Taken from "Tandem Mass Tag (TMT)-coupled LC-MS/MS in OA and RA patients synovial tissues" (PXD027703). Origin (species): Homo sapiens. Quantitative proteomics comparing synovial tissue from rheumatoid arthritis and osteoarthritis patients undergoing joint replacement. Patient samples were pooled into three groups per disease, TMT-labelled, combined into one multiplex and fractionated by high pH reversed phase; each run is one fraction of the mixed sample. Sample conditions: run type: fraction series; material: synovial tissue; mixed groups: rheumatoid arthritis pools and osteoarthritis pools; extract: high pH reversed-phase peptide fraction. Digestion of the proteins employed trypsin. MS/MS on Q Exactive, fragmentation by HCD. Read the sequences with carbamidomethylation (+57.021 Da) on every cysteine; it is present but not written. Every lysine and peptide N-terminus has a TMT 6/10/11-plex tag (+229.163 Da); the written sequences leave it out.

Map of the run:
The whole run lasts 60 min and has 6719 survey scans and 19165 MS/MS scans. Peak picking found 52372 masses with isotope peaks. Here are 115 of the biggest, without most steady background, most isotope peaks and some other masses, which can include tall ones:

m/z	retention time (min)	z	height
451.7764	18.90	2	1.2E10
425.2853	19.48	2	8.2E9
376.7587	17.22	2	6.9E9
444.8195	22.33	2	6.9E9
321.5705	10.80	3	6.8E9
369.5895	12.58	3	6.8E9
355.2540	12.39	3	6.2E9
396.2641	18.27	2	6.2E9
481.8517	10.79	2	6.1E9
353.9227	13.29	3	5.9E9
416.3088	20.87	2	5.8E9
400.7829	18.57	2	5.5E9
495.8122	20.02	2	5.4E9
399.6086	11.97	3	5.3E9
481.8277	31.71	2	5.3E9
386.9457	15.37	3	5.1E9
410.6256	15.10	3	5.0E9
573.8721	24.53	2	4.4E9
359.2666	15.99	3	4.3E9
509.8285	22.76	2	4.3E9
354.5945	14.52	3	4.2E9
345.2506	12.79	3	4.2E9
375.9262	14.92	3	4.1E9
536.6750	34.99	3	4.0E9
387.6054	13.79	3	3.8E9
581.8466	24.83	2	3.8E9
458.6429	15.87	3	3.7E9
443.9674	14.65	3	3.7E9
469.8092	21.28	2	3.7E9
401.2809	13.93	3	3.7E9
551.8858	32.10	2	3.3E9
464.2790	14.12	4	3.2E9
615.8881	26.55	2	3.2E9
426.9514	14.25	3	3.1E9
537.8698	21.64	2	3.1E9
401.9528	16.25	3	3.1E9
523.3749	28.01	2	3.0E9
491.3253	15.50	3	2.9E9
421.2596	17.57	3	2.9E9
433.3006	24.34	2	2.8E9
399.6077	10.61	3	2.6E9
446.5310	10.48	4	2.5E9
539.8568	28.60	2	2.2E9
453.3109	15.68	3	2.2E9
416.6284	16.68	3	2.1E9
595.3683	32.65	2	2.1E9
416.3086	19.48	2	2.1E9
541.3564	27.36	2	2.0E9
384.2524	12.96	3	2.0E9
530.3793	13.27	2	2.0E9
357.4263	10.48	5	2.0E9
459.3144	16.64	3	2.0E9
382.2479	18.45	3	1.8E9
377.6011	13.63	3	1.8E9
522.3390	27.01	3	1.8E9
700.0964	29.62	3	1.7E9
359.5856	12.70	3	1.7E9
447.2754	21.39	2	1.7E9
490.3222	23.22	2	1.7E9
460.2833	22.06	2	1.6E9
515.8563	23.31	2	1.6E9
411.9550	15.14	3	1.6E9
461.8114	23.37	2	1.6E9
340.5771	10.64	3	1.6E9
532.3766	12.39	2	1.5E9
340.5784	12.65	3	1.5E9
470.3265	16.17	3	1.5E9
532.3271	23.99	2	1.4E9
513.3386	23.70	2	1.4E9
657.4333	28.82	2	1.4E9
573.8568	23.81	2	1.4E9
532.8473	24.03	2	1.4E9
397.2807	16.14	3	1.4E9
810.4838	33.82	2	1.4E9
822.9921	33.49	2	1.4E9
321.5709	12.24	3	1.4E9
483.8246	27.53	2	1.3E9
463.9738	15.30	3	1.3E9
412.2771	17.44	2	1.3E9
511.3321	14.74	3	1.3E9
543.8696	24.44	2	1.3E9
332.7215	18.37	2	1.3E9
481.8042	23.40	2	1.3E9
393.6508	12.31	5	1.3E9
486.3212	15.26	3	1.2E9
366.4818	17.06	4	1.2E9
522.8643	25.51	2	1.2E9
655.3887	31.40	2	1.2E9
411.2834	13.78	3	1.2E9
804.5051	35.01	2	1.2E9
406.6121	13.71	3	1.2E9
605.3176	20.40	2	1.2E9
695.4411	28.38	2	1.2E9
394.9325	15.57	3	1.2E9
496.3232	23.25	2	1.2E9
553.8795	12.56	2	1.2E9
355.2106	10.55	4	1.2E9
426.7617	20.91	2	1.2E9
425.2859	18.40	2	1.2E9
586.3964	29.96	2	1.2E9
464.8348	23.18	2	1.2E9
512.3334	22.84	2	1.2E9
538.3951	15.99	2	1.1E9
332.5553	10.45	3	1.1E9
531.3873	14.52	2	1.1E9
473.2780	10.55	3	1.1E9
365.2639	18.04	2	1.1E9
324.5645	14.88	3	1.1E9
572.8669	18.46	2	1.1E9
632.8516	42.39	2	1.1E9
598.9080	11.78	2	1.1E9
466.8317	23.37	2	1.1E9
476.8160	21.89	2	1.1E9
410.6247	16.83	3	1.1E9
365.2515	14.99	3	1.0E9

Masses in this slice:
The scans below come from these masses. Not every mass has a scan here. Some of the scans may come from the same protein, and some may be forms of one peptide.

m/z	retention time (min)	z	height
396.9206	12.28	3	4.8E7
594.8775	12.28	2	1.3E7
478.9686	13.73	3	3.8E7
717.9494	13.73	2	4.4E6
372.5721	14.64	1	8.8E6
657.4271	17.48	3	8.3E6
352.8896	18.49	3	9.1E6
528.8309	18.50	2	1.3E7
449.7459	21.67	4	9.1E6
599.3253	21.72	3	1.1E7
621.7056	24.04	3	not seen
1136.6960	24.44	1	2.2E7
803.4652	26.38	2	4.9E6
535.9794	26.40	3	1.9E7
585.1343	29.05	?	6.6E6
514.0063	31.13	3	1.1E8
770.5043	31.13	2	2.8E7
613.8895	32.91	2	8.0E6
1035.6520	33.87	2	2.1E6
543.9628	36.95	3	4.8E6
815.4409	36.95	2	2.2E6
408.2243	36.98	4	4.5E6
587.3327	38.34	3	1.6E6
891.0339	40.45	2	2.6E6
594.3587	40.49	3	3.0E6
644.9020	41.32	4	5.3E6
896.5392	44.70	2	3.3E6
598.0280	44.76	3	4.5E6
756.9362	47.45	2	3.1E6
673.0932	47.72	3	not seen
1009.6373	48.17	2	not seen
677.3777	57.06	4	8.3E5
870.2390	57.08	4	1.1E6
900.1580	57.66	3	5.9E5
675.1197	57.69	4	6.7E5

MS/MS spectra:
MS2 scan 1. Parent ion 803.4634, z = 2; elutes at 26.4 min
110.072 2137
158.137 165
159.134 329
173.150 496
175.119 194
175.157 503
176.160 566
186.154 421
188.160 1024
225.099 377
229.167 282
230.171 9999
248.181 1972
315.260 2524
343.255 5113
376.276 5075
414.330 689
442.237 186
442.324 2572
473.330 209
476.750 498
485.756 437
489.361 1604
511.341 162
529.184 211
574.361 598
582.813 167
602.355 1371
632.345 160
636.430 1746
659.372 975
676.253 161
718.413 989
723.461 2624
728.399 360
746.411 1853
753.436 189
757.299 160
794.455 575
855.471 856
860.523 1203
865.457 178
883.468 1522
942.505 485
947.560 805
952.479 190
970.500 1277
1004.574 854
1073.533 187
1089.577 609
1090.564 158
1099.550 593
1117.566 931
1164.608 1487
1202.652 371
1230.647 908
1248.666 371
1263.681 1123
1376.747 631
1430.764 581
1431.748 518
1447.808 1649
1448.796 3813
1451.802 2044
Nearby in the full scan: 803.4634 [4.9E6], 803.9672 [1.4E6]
Candidates:
1. LVCGSHSFIK, probability 0.99
From: Myeloid cell nuclear differentiation antigen (MNDA, P41218)
Matched peaks: 230.171 is intact tag, 343.255 is b1, 376.276 is y1, 723.461 is y4, 442.324 is b2, 315.260 is a1, 110.072 is imm. H, 746.411 is b5, 636.430 is y3, 489.361 is y2, 883.468 is b6, 1164.608 is y8, 602.355 is b3, 970.500 is b7, 860.523 is y5, 1263.681 is y9, 718.413 is a5, 659.372 is b4, 1117.566 is b8, 1230.647 is b9, 855.471 is a6, 1004.574 is y7, 947.560 is y6, 414.330 is a2, 1089.577 is a8, 574.361 is a3, 1099.550 is b8-H2O, 794.455 is p-H2O^2, 476.750 is b7-H2O^2, 942.505 is a7, 485.756 is b7^2, 225.099 is internal SH, 1202.652 is a9, 728.399 is b5-H2O, 442.237 is b6^2, 865.457 is b6-H2O, 582.813 is y8^2, 632.345 is y9^2

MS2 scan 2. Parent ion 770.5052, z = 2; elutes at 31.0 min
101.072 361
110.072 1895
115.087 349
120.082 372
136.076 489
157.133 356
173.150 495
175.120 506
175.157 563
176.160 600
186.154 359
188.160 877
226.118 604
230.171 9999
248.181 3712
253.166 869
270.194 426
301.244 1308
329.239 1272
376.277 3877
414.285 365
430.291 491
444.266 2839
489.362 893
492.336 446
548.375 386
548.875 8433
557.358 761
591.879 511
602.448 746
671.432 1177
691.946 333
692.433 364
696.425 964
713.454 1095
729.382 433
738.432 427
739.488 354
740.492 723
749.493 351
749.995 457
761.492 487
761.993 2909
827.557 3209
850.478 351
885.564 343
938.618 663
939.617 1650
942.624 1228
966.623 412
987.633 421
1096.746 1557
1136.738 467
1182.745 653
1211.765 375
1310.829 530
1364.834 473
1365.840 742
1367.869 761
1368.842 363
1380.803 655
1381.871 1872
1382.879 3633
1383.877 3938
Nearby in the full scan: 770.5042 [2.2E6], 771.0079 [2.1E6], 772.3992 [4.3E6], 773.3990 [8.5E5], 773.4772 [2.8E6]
Candidates:
1. VDIRPQLLK, probability 0.99
From: Heterochromatin protein 1-binding protein 3 (HP1BP3, Q5SSJ5)
Matched peaks: 230.171 is intact tag, 548.875 is y7^2, 376.277 is y1, 827.557 is y5, 761.993 is p-NH3^2, 444.266 is b2, 1096.746 is y7, 301.244 is a1, 329.239 is b1, 713.454 is b4, 696.425 is b4-NH3, 489.362 is y2, 557.358 is b3, 602.448 is y3, 226.118 is internal PQ, 761.492 is p-H2O^2, 492.336 is y6^2, 270.194 is internal IR, 966.623 is y6-NH3, 1211.765 is y8, 414.285 is y5^2, 101.072 is imm. Q

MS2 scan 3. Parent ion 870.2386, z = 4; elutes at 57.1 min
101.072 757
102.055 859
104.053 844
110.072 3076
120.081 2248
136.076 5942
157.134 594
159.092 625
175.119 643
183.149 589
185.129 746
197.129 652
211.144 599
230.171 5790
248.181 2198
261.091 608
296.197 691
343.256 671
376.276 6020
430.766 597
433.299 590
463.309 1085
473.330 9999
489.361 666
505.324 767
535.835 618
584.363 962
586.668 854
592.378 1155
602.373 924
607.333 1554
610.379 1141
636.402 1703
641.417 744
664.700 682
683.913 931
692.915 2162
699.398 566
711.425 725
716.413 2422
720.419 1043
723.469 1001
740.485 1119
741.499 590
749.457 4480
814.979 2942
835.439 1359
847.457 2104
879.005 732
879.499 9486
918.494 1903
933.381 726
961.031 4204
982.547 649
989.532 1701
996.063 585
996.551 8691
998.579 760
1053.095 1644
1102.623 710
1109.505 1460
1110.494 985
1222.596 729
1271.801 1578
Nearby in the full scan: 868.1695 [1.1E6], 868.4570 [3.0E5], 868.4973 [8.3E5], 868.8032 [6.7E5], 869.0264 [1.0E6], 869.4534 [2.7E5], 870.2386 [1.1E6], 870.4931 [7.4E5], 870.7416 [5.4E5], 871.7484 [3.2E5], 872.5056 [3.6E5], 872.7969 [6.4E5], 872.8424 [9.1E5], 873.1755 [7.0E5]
Candidates:
1. SGEKPLLGGSLMEYAILSAIAAMNEPK, probability 0.99
From: Heterochromatin protein 1-binding protein 3 (HP1BP3, Q5SSJ5)
Matched peaks: 473.330 is y2, 879.499 is b13^2, 996.551 is b15^2, 376.276 is y1, 136.076 is imm. Y, 230.171 is intact tag, 749.457 is b11^2, 961.031 is b14^2, 814.979 is b12^2, 716.413 is y4, 692.915 is b10^2, 847.457 is y5, 918.494 is y6, 989.532 is y7, 1053.095 is b16^2, 592.378 is b7^2, 584.363 is y3-H2O, 683.913 is b10-H2O^2, 602.373 is y3, 102.055 is imm. E, 104.053 is imm. M, 185.129 is internal AI, 1102.623 is y8, 535.835 is b6^2, 261.091 is internal ME, 211.144 is internal PL, 430.766 is b4^2, 157.134 is internal AI-CO, 183.149 is internal PL-CO

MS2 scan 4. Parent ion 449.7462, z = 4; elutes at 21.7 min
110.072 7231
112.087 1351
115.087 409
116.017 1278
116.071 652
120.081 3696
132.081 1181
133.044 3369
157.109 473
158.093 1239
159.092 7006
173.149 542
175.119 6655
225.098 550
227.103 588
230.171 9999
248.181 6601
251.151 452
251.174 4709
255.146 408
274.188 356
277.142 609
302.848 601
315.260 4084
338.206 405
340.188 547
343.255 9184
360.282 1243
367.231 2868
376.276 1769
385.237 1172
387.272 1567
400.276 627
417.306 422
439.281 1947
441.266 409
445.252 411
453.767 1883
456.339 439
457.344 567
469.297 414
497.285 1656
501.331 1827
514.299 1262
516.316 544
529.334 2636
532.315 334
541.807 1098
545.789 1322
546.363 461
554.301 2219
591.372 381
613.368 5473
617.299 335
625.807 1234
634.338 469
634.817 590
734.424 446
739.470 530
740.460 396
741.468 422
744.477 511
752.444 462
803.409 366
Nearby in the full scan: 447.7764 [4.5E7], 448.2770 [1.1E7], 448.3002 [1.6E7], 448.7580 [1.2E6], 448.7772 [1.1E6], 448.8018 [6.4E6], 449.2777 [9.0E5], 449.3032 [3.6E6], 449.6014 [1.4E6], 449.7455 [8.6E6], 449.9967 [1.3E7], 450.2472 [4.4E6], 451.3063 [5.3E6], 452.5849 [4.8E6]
Candidates:
1. LWCNSHRPELVR, probability 0.99
From: Aldo-keto reductase family 1 member C1 (AKR1C1, Q04828)
Matched peaks: 230.171 is intact tag, 343.255 is b1, 110.072 is imm. H, 159.092 is imm. W, 175.119 is y1, 613.368 is y5, 315.260 is a1, 133.044 is imm. C(cam), 529.334 is b2, 554.301 is y9^2, 453.767 is y7^2, 497.285 is y8^2, 387.272 is y3, 112.087 is imm. R-NH3, 545.789 is y9-NH3^2, 158.093 is y1-NH3, 625.807 is y10-NH3^2, 385.237 is y6^2, 302.848 is y7^3, 227.103 is internal PE, 225.098 is internal SH, 340.188 is internal PEL, 516.316 is y4, 157.109 is y1-H2O, 752.444 is y6-NH3, 445.252 is y7-NH3^2, 803.409 is b4, 274.188 is y2

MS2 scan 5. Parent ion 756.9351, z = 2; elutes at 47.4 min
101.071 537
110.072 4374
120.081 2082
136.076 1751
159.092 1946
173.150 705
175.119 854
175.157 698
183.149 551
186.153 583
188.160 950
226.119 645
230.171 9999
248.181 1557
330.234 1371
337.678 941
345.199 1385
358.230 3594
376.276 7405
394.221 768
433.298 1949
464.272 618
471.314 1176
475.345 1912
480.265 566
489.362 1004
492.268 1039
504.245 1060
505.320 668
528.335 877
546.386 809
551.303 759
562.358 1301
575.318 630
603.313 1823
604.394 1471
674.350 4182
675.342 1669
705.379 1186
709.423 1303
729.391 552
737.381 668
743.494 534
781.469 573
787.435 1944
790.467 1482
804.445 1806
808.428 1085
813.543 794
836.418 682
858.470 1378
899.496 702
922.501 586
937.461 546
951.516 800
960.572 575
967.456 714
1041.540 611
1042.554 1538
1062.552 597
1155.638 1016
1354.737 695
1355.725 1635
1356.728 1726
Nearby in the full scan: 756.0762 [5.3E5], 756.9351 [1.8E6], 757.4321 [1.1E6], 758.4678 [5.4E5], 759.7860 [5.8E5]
Candidates:
1. QIGFEFWK, probability 0.99
From: Tubulin gamma-2 chain (TUBG2, Q9NRH3) (or a close relative)
Matched peaks: 230.171 is intact tag, 376.276 is y1, 358.230 is b1, 120.081 is imm. F, 159.092 is imm. W, 804.445 is b5, 1042.554 is y6, 330.234 is a1, 709.423 is y3, 562.358 is y2, 471.314 is b2, 1155.638 is y7, 528.335 is b3, 951.516 is b6, 101.071 is imm. Q

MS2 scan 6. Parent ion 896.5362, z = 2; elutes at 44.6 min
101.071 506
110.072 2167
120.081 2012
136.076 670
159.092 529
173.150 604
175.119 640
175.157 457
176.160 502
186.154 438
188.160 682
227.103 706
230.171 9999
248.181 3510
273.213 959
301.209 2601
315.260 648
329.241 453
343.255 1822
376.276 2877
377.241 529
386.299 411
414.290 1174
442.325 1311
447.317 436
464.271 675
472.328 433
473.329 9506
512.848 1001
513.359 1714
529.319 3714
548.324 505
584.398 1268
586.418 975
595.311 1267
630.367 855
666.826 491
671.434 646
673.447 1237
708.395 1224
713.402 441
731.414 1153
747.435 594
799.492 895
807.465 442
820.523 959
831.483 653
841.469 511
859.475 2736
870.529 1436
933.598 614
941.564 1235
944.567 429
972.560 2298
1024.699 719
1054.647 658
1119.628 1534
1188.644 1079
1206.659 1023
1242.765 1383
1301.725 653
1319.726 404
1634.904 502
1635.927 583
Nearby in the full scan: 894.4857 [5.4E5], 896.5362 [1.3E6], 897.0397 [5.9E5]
Candidates:
1. AIDTTQLFSLPK, probability 0.99
From: Phosphoenolpyruvate carboxykinase [GTP], mitochondrial (PCK2, Q16822)
Matched peaks: 230.171 is intact tag, 473.329 is y2, 529.319 is b3, 376.276 is y1, 859.475 is b6, 301.209 is b1, 972.560 is b7, 120.081 is imm. F, 1119.628 is b8, 673.447 is y4, 414.290 is b2, 731.414 is b5, 1188.644 is b9-H2O, 1206.659 is b9, 586.418 is y3, 273.213 is a1, 630.367 is b4, 831.483 is a6, 1301.725 is b10-H2O, 933.598 is y6, 841.469 is b6-H2O, 101.071 is imm. Q, 713.402 is b5-H2O, 944.567 is a7, 386.299 is a2

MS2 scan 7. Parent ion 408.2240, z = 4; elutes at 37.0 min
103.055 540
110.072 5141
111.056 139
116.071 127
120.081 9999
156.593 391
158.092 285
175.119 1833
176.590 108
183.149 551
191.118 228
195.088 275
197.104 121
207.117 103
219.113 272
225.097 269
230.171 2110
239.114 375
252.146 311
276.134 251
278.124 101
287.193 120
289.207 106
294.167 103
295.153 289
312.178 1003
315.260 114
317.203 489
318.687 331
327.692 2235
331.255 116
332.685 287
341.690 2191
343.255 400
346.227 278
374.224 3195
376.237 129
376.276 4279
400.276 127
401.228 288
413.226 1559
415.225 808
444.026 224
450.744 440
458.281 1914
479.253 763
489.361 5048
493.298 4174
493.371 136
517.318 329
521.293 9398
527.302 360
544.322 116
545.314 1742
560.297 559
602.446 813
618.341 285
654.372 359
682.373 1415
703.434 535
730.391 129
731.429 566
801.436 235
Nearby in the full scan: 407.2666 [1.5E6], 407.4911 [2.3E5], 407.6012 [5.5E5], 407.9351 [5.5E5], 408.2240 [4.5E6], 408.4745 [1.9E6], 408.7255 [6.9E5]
Candidates:
1. LDSHFAGLFTHR, probability 0.99
From: E3 ubiquitin-protein ligase TRIM47 (TRIM47, Q96LD4)
Matched peaks: 120.081 is imm. F, 110.072 is imm. H, 341.690 is b4^2, 230.171 is intact tag, 458.281 is b2, 175.119 is y1, 545.314 is b3, 413.226 is y3, 682.373 is b4, 312.178 is y2, 415.225 is b5^2, 479.253 is b7^2, 560.297 is y4, 450.744 is b6^2, 343.255 is b1, 156.593 is y2^2, 239.114 is internal TH, 527.302 is b3-H2O, 517.318 is a3, 295.153 is y2-NH3, 332.685 is b4-H2O^2, 158.092 is y1-NH3, 219.113 is internal FA, 225.097 is internal SH, 276.134 is internal FAG, 801.436 is y7, 191.118 is internal FA-CO, 197.104 is internal SH-CO, 315.260 is a1, 207.117 is y3^2, 294.167 is y2-H2O

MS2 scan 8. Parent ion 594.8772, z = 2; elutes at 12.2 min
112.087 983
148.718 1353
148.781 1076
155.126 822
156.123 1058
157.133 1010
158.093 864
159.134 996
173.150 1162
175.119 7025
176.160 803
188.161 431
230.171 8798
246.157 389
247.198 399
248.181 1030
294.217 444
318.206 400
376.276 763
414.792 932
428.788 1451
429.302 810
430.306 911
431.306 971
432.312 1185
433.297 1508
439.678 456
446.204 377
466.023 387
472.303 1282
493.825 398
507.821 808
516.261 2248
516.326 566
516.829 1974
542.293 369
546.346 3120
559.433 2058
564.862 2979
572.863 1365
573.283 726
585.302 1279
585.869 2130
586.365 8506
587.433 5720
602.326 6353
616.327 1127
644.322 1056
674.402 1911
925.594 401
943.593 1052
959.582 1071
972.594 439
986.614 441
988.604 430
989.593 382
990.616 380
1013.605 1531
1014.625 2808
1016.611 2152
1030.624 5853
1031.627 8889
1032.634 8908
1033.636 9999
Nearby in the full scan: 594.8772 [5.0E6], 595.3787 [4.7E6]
Candidates:
1. KPATSAR, probability 0.95
From: Heterochromatin protein 1-binding protein 3 (HP1BP3, Q5SSJ5)
Matched peaks: 230.171 is intact tag, 586.365 is p-NH3^2, 175.119 is y1, 602.326 is y6, 587.433 is b1, 1014.625 is b6, 585.869 is p-H2O^2, 559.433 is a1, 428.788 is b4^2, 472.303 is b5^2, 585.302 is y6-NH3, 943.593 is b5, 112.087 is imm. R-NH3, 158.093 is y1-NH3, 507.821 is b6^2, 925.594 is b5-H2O, 246.157 is y2

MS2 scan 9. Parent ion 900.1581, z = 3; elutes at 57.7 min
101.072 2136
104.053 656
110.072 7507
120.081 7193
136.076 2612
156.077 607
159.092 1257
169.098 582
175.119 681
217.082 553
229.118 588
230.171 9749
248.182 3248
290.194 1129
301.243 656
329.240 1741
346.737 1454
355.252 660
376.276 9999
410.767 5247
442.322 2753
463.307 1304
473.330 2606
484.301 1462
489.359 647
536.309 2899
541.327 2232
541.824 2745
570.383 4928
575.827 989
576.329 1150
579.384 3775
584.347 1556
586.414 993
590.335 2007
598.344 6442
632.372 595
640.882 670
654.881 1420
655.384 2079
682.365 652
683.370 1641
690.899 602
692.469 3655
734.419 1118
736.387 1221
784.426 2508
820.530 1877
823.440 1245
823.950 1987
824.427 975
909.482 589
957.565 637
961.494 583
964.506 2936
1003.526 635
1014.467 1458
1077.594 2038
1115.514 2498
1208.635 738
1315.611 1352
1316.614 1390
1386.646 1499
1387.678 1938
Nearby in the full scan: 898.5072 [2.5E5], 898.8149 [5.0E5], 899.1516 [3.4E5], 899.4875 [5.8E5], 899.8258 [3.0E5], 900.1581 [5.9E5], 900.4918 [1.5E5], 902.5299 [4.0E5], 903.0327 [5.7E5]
Candidates:
1. FEMVLDLMQQLQDLGHPPK selected as M+1, probability 0.75
From: Peroxisomal biogenesis factor 19 (PEX19, P40855), if the peptide is right
Matched peaks: 376.276 is y1, 230.171 is intact tag, 110.072 is imm. H, 120.081 is imm. F, 570.383 is y3, 964.506 is b6, 473.330 is y2, 101.072 is imm. Q, 1077.594 is b7, 736.387 is b4, 1208.635 is b8, 104.053 is imm. M

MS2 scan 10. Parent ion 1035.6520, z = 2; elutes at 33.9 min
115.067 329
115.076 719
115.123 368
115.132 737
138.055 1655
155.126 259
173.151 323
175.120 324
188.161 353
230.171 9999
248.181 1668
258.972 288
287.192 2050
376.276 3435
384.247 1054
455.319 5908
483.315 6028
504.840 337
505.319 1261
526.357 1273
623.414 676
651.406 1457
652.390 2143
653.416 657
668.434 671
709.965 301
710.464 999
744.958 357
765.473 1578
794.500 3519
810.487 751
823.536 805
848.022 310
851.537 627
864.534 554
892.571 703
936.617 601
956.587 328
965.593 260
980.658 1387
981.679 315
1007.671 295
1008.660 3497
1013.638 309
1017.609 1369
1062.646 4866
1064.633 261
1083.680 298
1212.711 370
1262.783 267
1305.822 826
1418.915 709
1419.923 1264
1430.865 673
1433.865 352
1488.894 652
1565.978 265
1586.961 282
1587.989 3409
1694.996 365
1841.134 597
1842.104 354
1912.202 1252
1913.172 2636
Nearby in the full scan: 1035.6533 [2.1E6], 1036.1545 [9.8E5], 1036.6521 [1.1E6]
Candidates:
1. GPVPAKPTVLFEK, probability 0.99
From: Microtubule-associated protein 1S (MAP1S, Q66K74)
Matched peaks: 230.171 is intact tag, 483.315 is b3, 455.319 is a3, 1062.646 is y7, 794.500 is y10^2, 1008.660 is b6, 376.276 is y1, 1587.989 is y10, 652.390 is y3, 287.192 is b1, 765.473 is y4, 651.406 is b5, 526.357 is internal PAK, 1419.923 is y8, 505.319 is y2, 384.247 is b2, 710.464 is y8^2, 1305.822 is b9, 1418.915 is b10, 892.571 is y12^2, 623.414 is a5, 653.416 is b9^2, 864.534 is y5, 504.840 is b6^2, 848.022 is b12^2, 709.965 is b10^2, 1565.978 is b11, 965.593 is y6

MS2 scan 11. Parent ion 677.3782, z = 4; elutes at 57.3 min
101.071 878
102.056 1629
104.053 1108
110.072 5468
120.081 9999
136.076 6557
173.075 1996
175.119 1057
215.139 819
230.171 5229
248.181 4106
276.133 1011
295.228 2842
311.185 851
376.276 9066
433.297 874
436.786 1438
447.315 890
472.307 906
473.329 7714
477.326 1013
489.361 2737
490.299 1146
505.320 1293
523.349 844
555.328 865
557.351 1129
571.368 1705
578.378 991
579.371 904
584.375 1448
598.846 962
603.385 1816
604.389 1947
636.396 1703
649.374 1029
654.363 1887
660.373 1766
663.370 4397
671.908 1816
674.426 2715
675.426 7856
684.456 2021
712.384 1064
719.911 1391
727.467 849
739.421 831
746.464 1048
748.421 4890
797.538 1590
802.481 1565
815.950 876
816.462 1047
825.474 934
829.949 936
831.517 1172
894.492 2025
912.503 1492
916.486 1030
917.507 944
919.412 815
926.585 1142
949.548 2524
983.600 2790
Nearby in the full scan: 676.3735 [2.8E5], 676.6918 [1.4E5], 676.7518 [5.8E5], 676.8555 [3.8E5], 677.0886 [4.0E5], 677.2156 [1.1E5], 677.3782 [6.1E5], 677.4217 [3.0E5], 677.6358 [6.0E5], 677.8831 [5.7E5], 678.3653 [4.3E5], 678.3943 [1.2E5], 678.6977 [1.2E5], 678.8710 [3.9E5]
Candidates:
1. LRDPEVVASELGYVFQAITLTR, probability 0.90
From: Uroporphyrinogen decarboxylase (UROD, P06132)
Matched peaks: 120.081 is imm. F, 136.076 is imm. Y, 230.171 is intact tag, 748.421 is b12^2, 663.370 is b10^2, 674.426 is y6, 949.548 is y8, 654.363 is b10-H2O^2, 603.385 is y5, 102.056 is imm. E, 802.481 is y7, 719.911 is b11^2, 490.299 is y4, 175.119 is y1, 598.846 is b9^2, 829.949 is b13^2, 101.071 is imm. Q, 555.328 is b8^2, 739.421 is b12-H2O^2

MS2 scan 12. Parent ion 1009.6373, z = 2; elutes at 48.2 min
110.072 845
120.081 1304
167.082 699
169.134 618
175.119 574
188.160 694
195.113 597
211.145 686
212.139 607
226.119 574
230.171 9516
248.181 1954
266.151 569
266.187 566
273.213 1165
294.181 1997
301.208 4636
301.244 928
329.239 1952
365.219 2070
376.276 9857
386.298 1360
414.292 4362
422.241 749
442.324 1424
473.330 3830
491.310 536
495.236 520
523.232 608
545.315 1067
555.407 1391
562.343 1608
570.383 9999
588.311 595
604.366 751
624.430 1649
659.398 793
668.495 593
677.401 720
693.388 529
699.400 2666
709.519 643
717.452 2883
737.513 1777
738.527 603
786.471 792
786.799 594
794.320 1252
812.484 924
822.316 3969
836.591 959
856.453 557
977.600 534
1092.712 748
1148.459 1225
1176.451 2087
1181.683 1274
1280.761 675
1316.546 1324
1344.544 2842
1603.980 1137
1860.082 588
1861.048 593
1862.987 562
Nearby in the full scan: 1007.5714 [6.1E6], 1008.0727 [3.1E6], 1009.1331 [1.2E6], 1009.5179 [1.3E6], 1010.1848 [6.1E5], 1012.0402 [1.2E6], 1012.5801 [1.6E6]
Candidates:
1. ALPLIVGAQLIHADK selected as M+1, probability 0.99
From: Heterochromatin protein 1-binding protein 3 (HP1BP3, Q5SSJ5)
Matched peaks: 376.276 is y1, 230.171 is intact tag, 301.208 is b1, 414.292 is b2, 699.400 is y4, 737.513 is b5, 624.430 is b4, 562.343 is y3, 386.298 is a2, 1181.683 is y9, 273.213 is a1, 1603.980 is y13, 545.315 is y3-NH3, 812.484 is y5, 110.072 is imm. H, 1280.761 is y10, 709.519 is a5

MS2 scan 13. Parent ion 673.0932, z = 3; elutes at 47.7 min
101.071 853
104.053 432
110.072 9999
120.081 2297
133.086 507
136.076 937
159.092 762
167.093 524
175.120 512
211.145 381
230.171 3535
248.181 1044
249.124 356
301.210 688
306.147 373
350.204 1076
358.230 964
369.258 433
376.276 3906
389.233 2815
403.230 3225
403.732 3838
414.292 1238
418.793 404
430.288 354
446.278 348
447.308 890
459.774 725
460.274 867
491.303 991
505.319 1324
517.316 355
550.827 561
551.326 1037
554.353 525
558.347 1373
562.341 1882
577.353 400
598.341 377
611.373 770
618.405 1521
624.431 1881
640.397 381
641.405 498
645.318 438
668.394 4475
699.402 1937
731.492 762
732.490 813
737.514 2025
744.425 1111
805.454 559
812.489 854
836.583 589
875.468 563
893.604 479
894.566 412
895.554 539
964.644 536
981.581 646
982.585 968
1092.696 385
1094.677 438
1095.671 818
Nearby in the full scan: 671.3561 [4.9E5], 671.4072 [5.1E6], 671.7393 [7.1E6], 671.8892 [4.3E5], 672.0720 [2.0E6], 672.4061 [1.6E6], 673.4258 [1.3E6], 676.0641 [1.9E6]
Candidates:
1. ALPLIVGAQLIHADK, probability 0.99
From: Heterochromatin protein 1-binding protein 3 (HP1BP3, Q5SSJ5)
Matched peaks: 110.072 is imm. H, 376.276 is y1, 230.171 is intact tag, 737.514 is b5, 699.402 is y4, 562.341 is y3, 624.431 is b4, 414.292 is b2, 350.204 is y4^2, 491.303 is y2, 812.489 is y5, 101.071 is imm. Q, 301.210 is b1, 836.583 is b6, 964.644 is b8, 893.604 is b7, 1092.696 is b9

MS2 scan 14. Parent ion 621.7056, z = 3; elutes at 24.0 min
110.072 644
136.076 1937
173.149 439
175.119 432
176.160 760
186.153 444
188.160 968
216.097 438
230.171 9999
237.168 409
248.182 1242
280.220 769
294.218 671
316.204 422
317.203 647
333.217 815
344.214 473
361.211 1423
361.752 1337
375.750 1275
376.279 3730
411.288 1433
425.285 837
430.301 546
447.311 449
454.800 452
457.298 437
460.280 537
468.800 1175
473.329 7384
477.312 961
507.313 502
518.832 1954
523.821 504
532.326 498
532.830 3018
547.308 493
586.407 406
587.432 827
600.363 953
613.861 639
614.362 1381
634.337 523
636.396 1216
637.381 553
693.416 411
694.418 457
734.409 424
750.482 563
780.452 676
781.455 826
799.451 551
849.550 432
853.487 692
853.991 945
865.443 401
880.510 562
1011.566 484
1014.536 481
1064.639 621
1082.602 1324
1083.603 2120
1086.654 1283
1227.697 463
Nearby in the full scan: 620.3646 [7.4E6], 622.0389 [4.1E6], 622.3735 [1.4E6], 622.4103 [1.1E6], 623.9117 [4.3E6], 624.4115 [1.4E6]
Candidates:
1. KYVSQYYPK, probability 0.99
From: Heterochromatin protein 1-binding protein 3 (HP1BP3, Q5SSJ5)
Matched peaks: 230.171 is intact tag, 473.329 is y2, 376.279 is y1, 532.830 is b5^2, 136.076 is imm. Y, 614.362 is b6^2, 375.750 is b2^2, 636.396 is y3, 468.800 is b4^2, 425.285 is b3^2, 587.432 is b1, 294.218 is b1^2, 1064.639 is b5, 750.482 is b2, 799.451 is y4, 460.280 is b4-NH3^2, 523.821 is b5-H2O^2, 1014.536 is y6, 1227.697 is b6, 849.550 is b3, 237.168 is y2^2

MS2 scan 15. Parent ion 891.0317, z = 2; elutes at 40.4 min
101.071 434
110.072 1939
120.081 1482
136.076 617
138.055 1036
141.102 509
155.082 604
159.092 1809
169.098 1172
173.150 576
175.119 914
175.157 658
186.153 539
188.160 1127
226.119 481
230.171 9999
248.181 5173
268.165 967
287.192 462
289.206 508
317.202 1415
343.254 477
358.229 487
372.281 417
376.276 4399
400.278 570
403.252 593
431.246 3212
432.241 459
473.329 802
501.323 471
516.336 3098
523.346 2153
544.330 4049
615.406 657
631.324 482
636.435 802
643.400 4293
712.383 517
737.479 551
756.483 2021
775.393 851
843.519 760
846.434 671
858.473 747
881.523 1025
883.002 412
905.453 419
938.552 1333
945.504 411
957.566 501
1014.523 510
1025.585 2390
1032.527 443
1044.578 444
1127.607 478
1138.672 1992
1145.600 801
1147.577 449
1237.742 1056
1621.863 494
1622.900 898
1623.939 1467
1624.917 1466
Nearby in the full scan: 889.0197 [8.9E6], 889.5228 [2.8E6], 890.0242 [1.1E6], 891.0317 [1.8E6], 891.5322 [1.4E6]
Candidates:
1. SNIVLSGGSTLFK, probability 0.99
From: Alpha-centractin (ACTR1A, P61163)
Matched peaks: 230.171 is intact tag, 376.276 is y1, 643.400 is b4, 544.330 is b3, 431.246 is b2, 516.336 is a3, 1025.585 is y8, 523.346 is y2, 756.483 is b5, 1138.672 is y9, 120.081 is imm. F, 317.202 is b1, 938.552 is y7, 1237.742 is y10, 881.523 is y6, 636.435 is y3, 843.519 is b6, 615.406 is a4, 403.252 is a2, 737.479 is y4, 289.206 is a1, 957.566 is b8

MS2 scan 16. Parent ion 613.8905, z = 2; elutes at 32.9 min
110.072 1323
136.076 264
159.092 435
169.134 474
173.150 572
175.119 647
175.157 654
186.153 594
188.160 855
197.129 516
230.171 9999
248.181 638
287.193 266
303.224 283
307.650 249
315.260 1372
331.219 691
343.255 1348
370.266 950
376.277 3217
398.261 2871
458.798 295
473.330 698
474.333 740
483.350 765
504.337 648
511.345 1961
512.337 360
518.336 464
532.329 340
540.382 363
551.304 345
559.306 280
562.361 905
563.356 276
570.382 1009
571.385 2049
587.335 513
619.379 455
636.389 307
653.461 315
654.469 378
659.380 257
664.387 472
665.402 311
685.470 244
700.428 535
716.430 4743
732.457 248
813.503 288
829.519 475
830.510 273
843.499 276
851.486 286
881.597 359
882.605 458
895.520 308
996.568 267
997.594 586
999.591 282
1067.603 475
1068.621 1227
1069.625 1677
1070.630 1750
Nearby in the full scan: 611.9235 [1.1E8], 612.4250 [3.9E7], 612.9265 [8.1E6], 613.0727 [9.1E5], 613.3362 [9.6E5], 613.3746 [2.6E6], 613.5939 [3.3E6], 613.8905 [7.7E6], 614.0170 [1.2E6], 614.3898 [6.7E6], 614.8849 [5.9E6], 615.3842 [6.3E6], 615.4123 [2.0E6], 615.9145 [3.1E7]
Candidates:
1. PALPGWK, probability 0.98
From: Phosphoenolpyruvate carboxykinase [GTP], mitochondrial (PCK2, Q16822)
Matched peaks: 230.171 is intact tag, 716.430 is y4, 376.277 is y1, 398.261 is b2, 511.345 is b3, 370.266 is a2, 562.361 is y2, 483.350 is a3, 829.519 is y5, 619.379 is y3, 159.092 is imm. W

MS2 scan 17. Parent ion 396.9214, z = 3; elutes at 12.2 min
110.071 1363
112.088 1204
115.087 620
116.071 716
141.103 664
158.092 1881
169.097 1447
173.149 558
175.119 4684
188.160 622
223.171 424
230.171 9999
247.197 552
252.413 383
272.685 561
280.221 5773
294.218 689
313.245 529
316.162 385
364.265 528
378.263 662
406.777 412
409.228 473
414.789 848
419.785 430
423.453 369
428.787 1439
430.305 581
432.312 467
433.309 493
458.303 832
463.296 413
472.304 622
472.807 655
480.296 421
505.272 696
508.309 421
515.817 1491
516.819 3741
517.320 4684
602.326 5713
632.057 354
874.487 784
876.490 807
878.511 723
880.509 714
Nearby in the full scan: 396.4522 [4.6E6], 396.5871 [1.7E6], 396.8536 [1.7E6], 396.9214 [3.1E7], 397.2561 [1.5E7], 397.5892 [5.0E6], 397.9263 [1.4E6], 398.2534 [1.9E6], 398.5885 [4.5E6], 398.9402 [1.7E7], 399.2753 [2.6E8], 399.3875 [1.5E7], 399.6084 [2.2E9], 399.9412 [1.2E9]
Same neutral mass as scan 8, in a different charge state and at about the same time. Recurring here: that scan's b4^2, b5^2, y1 and y6.
Candidates:
1. KPATSAR, probability 0.99
From: Heterochromatin protein 1-binding protein 3 (HP1BP3, Q5SSJ5)
Matched peaks: 230.171 is intact tag, 602.326 is y6, 175.119 is y1, 158.092 is y1-NH3, 169.097 is y5^3, 428.787 is b4^2, 112.088 is imm. R-NH3, 505.272 is y5, 294.218 is b1^2, 378.263 is b3^2, 472.807 is b5^2 13C, 472.304 is b5^2, 419.785 is b4-H2O^2, 463.296 is b5-H2O^2, 316.162 is y3-NH3

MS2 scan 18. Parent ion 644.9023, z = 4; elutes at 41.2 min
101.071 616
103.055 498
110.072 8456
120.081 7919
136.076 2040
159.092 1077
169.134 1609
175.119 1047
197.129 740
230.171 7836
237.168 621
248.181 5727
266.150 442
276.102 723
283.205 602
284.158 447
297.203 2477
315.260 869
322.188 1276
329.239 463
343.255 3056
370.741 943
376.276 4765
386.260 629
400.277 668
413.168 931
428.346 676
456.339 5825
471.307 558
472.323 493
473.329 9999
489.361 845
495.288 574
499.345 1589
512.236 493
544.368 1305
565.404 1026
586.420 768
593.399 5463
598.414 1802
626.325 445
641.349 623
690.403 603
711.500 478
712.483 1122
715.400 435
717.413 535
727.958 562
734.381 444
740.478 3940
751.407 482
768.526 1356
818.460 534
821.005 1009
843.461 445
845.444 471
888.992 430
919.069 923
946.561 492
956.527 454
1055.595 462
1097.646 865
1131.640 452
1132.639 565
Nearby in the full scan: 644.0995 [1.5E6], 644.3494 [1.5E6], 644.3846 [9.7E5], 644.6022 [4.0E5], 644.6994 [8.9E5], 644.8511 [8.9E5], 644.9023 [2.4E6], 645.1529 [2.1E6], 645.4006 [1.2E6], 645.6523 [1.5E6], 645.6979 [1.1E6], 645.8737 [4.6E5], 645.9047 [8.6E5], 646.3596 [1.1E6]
Candidates:
1. LIHFPVSVKPGEEVIPK, probability 0.99
From: Aldo-keto reductase family 1 member C1 (AKR1C1, Q04828) (or a close relative)
Matched peaks: 473.329 is y2, 110.072 is imm. H, 120.081 is imm. F, 230.171 is intact tag, 456.339 is b2, 593.399 is b3, 376.276 is y1, 740.478 is b4, 343.255 is b1, 297.203 is b3^2, 169.134 is internal PV-CO, 544.368 is internal SVK, 565.404 is a3, 821.005 is y11^2, 370.741 is b4^2, 413.168 is internal PGEE, 919.069 is y13^2, 315.260 is a1, 1097.646 is y8, 586.420 is y3, 197.129 is internal PV, 428.346 is a2, 237.168 is y2^2, 727.958 is y9^2, 512.236 is internal PGEEV, 946.561 is b13^2

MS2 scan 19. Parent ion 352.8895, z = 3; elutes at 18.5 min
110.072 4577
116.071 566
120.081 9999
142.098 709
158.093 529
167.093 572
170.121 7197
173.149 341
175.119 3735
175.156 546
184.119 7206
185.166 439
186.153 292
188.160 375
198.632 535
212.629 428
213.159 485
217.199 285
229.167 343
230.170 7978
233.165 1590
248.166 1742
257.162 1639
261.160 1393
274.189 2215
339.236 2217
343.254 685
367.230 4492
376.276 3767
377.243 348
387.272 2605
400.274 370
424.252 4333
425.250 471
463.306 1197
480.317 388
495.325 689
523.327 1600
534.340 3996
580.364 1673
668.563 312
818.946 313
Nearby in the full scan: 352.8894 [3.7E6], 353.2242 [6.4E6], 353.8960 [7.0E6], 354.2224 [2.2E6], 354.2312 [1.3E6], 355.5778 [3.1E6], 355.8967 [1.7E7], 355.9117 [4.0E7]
Candidates:
1. HGVFLVR, probability 0.99
From: Adapter molecule crk (CRK, P46108) (or a close relative)
Matched peaks: 120.081 is imm. F, 230.170 is intact tag, 184.119 is b1^2, 110.072 is imm. H, 367.230 is b1, 424.252 is b2, 534.340 is y4, 175.119 is y1, 387.272 is y3, 339.236 is a1, 274.189 is y2, 257.162 is y2-NH3, 233.165 is internal FL-CO, 261.160 is internal FL, 495.325 is a3, 158.093 is y1-NH3, 213.159 is internal LV, 185.166 is internal LV-CO, 212.629 is b2^2

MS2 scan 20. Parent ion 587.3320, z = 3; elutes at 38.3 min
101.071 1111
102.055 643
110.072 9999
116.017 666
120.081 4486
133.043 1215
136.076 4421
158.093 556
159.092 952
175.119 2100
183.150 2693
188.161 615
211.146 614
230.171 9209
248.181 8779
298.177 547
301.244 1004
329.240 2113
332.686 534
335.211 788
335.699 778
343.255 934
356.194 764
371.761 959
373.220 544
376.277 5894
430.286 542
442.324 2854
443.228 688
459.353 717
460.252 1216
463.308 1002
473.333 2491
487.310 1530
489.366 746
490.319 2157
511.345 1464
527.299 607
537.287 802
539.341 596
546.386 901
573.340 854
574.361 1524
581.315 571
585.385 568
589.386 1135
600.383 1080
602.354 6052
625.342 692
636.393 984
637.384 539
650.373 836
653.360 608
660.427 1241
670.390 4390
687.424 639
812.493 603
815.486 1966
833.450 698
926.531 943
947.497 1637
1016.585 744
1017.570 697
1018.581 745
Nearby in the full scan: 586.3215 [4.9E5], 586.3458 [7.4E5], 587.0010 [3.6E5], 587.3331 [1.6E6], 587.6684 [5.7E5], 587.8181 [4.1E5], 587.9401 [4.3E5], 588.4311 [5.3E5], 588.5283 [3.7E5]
Candidates:
1. VLCPINYPLSPTR selected as M+1, probability 0.99
From: E3 ubiquitin-protein ligase TRIM47 (TRIM47, Q96LD4)
Matched peaks: 230.171 is intact tag, 602.354 is b3, 136.076 is imm. Y, 670.390 is y6, 442.324 is b2, 329.240 is b1, 175.119 is y1, 947.497 is y8, 574.361 is a3, 460.252 is y4, 133.043 is imm. C(cam), 301.244 is a1, 926.531 is b6, 573.340 is y5, 335.699 is y6^2, 356.194 is y3-NH3, 833.450 is y7, 443.228 is y4-NH3, 653.360 is y6-NH3, 812.493 is b5, 158.093 is y1-NH3, 298.177 is internal PLS, 373.220 is y3

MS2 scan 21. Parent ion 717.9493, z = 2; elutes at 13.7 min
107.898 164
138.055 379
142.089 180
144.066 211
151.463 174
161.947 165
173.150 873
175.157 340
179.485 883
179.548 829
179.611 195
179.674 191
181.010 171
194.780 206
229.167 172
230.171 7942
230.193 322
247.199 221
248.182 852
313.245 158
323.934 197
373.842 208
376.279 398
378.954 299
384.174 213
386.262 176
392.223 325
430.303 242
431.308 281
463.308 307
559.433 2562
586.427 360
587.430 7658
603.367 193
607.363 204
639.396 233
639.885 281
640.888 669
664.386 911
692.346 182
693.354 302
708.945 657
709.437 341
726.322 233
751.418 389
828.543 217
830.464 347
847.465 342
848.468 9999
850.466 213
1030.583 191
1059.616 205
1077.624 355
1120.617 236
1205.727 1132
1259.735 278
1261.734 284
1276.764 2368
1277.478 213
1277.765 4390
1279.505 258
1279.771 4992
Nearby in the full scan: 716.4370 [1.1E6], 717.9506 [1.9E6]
Candidates:
1. KPSGGSSK, probability 0.99
From: Heterochromatin protein 1-binding protein 3 (HP1BP3, Q5SSJ5)
Matched peaks: 848.468 is y7, 230.171 is intact tag, 587.430 is b1, 559.433 is a1, 664.386 is y5, 708.945 is p-H2O^2, 376.279 is y1, 751.418 is y6, 830.464 is y7-H2O, 709.437 is p-NH3^2, 463.308 is y2, 828.543 is b4, 1059.616 is b7, 607.363 is y4

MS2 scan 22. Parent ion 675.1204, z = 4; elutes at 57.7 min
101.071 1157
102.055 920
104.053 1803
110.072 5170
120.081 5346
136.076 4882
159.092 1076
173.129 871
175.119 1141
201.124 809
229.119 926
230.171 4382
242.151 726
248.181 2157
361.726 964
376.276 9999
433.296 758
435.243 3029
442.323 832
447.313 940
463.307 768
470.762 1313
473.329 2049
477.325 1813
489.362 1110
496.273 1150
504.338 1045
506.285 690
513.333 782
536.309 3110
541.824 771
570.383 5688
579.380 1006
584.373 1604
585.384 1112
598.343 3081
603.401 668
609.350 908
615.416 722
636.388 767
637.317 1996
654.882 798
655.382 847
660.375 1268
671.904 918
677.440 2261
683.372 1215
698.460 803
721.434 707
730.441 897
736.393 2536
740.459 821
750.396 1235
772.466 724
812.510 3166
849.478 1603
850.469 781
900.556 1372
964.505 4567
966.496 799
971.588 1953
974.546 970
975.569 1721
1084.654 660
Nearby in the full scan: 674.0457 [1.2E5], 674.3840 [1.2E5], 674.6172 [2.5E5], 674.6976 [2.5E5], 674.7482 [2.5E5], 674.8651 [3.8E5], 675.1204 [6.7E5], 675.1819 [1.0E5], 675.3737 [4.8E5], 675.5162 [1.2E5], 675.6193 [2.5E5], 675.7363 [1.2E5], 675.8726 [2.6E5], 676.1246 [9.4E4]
Candidates:
1. FEMVLDLMQQLQDLGHPPK, probability 0.90
From: Peroxisomal biogenesis factor 19 (PEX19, P40855)
Matched peaks: 376.276 is y1, 570.383 is y3, 120.081 is imm. F, 110.072 is imm. H, 964.505 is b6, 230.171 is intact tag, 736.393 is b4, 473.329 is y2, 637.317 is b3, 104.053 is imm. M, 849.478 is b5, 101.071 is imm. Q, 102.055 is imm. E, 506.285 is b2

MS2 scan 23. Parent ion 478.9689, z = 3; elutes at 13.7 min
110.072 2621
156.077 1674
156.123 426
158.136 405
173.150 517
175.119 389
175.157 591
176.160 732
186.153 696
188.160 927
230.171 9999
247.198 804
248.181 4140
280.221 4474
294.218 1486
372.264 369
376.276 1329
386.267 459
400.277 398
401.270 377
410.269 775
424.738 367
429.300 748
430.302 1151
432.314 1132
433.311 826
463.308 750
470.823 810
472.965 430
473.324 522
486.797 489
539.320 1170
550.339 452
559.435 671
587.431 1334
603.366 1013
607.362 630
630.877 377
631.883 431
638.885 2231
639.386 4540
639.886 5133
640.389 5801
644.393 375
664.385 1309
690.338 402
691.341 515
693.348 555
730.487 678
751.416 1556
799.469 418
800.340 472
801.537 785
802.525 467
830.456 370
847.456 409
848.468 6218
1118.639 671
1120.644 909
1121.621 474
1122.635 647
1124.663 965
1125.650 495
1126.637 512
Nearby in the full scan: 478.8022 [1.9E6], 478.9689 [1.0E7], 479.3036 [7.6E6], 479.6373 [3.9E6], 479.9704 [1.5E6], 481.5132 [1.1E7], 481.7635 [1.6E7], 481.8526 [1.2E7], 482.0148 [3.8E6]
The same neutral mass as scan 21, in a different charge state and at about the same time. The peaks in common include scan 21's b1, y1, y2, y4, y5, y6 and y7.
Candidates:
1. KPSGGSSK, probability 0.99
From: Heterochromatin protein 1-binding protein 3 (HP1BP3, Q5SSJ5)
Matched peaks: 230.171 is intact tag, 848.468 is y7, 751.416 is y6, 294.218 is b1^2, 587.431 is b1, 376.276 is y1, 664.385 is y5, 463.308 is y2, 559.435 is a1, 607.362 is y4, 486.797 is b6^2, 550.339 is y3, 472.965 is p-H2O^3, 830.456 is y7-H2O, 424.738 is y7^2

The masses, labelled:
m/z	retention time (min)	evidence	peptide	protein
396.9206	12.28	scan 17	KPATSAR	HP1BP3
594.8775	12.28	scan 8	KPATSAR	HP1BP3
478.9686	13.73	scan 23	KPSGGSSK	HP1BP3
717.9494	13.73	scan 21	KPSGGSSK	HP1BP3
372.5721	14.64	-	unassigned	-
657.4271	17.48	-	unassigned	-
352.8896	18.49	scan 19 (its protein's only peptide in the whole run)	HGVFLVR	CRK (or a close relative) (rests on one peptide)
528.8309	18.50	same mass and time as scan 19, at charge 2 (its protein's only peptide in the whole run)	HGVFLVR	CRK (or a close relative) (rests on one peptide)
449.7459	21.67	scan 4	LWCNSHRPELVR	AKR1C1
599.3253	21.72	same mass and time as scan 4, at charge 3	LWCNSHRPELVR	AKR1C1
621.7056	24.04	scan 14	KYVSQYYPK	HP1BP3
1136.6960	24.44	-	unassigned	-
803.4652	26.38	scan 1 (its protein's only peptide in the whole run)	LVCGSHSFIK	MNDA (rests on one peptide)
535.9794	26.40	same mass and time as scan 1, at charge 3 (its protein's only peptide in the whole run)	LVCGSHSFIK	MNDA (rests on one peptide)
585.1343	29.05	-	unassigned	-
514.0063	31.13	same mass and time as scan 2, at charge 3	VDIRPQLLK	HP1BP3
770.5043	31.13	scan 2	VDIRPQLLK	HP1BP3
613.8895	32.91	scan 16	PALPGWK	PCK2
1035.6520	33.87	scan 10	GPVPAKPTVLFEK	MAP1S
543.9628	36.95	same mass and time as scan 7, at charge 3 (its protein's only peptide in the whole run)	LDSHFAGLFTHR	TRIM47 (rests on one peptide)
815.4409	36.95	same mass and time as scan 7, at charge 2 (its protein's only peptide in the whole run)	LDSHFAGLFTHR	TRIM47 (rests on one peptide)
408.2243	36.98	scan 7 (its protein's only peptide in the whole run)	LDSHFAGLFTHR	TRIM47 (rests on one peptide)
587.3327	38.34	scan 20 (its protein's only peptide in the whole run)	VLCPINYPLSPTR selected as M+1	TRIM47 (rests on one peptide)
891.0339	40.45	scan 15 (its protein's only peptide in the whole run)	SNIVLSGGSTLFK	ACTR1A (rests on one peptide)
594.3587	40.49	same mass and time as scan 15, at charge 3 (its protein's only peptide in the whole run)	SNIVLSGGSTLFK	ACTR1A (rests on one peptide)
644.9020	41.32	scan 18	LIHFPVSVKPGEEVIPK	AKR1C1 (or a close relative)
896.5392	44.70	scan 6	AIDTTQLFSLPK	PCK2
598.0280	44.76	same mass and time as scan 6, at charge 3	AIDTTQLFSLPK	PCK2
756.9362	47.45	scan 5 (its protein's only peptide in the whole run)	QIGFEFWK	TUBG2 (or a close relative) (rests on one peptide)
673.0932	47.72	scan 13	ALPLIVGAQLIHADK	HP1BP3
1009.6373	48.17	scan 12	ALPLIVGAQLIHADK selected as M+1	HP1BP3
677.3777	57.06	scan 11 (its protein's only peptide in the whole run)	LRDPEVVASELGYVFQAITLTR	UROD (rests on one peptide)
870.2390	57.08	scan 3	SGEKPLLGGSLMEYAILSAIAAMNEPK	HP1BP3
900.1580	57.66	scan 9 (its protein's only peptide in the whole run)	FEMVLDLMQQLQDLGHPPK selected as M+1 (uncertain)	PEX19, if the peptide is right (rests on one peptide)
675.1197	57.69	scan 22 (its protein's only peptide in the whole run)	FEMVLDLMQQLQDLGHPPK	PEX19 (rests on one peptide)

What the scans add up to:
- Scans 2, 3, 8, 12, 13, 14, 17, 21 and 23: 6 peptides of Heterochromatin protein 1-binding protein 3 (HP1BP3, Q5SSJ5). These scans cover residues 15-29, 283-291, 294-302, 331-357 and 518-532 of its 553 residues.
- Scans 4 and 18: 2 peptides of Aldo-keto reductase family 1 member C1 (AKR1C1, Q04828). These scans cover residues 85-96 and 115-131 of its 323 residues. 1 of the peptides could also come from a close relative.
- Scans 6 and 16: 2 peptides of Phosphoenolpyruvate carboxykinase [GTP], mitochondrial (PCK2, Q16822). These scans cover residues 316-322 and 589-600 of its 640 residues.
- Scans 7 and 20: 2 peptides of E3 ubiquitin-protein ligase TRIM47 (TRIM47, Q96LD4). These scans cover residues 452-464 and 597-608 of its 638 residues.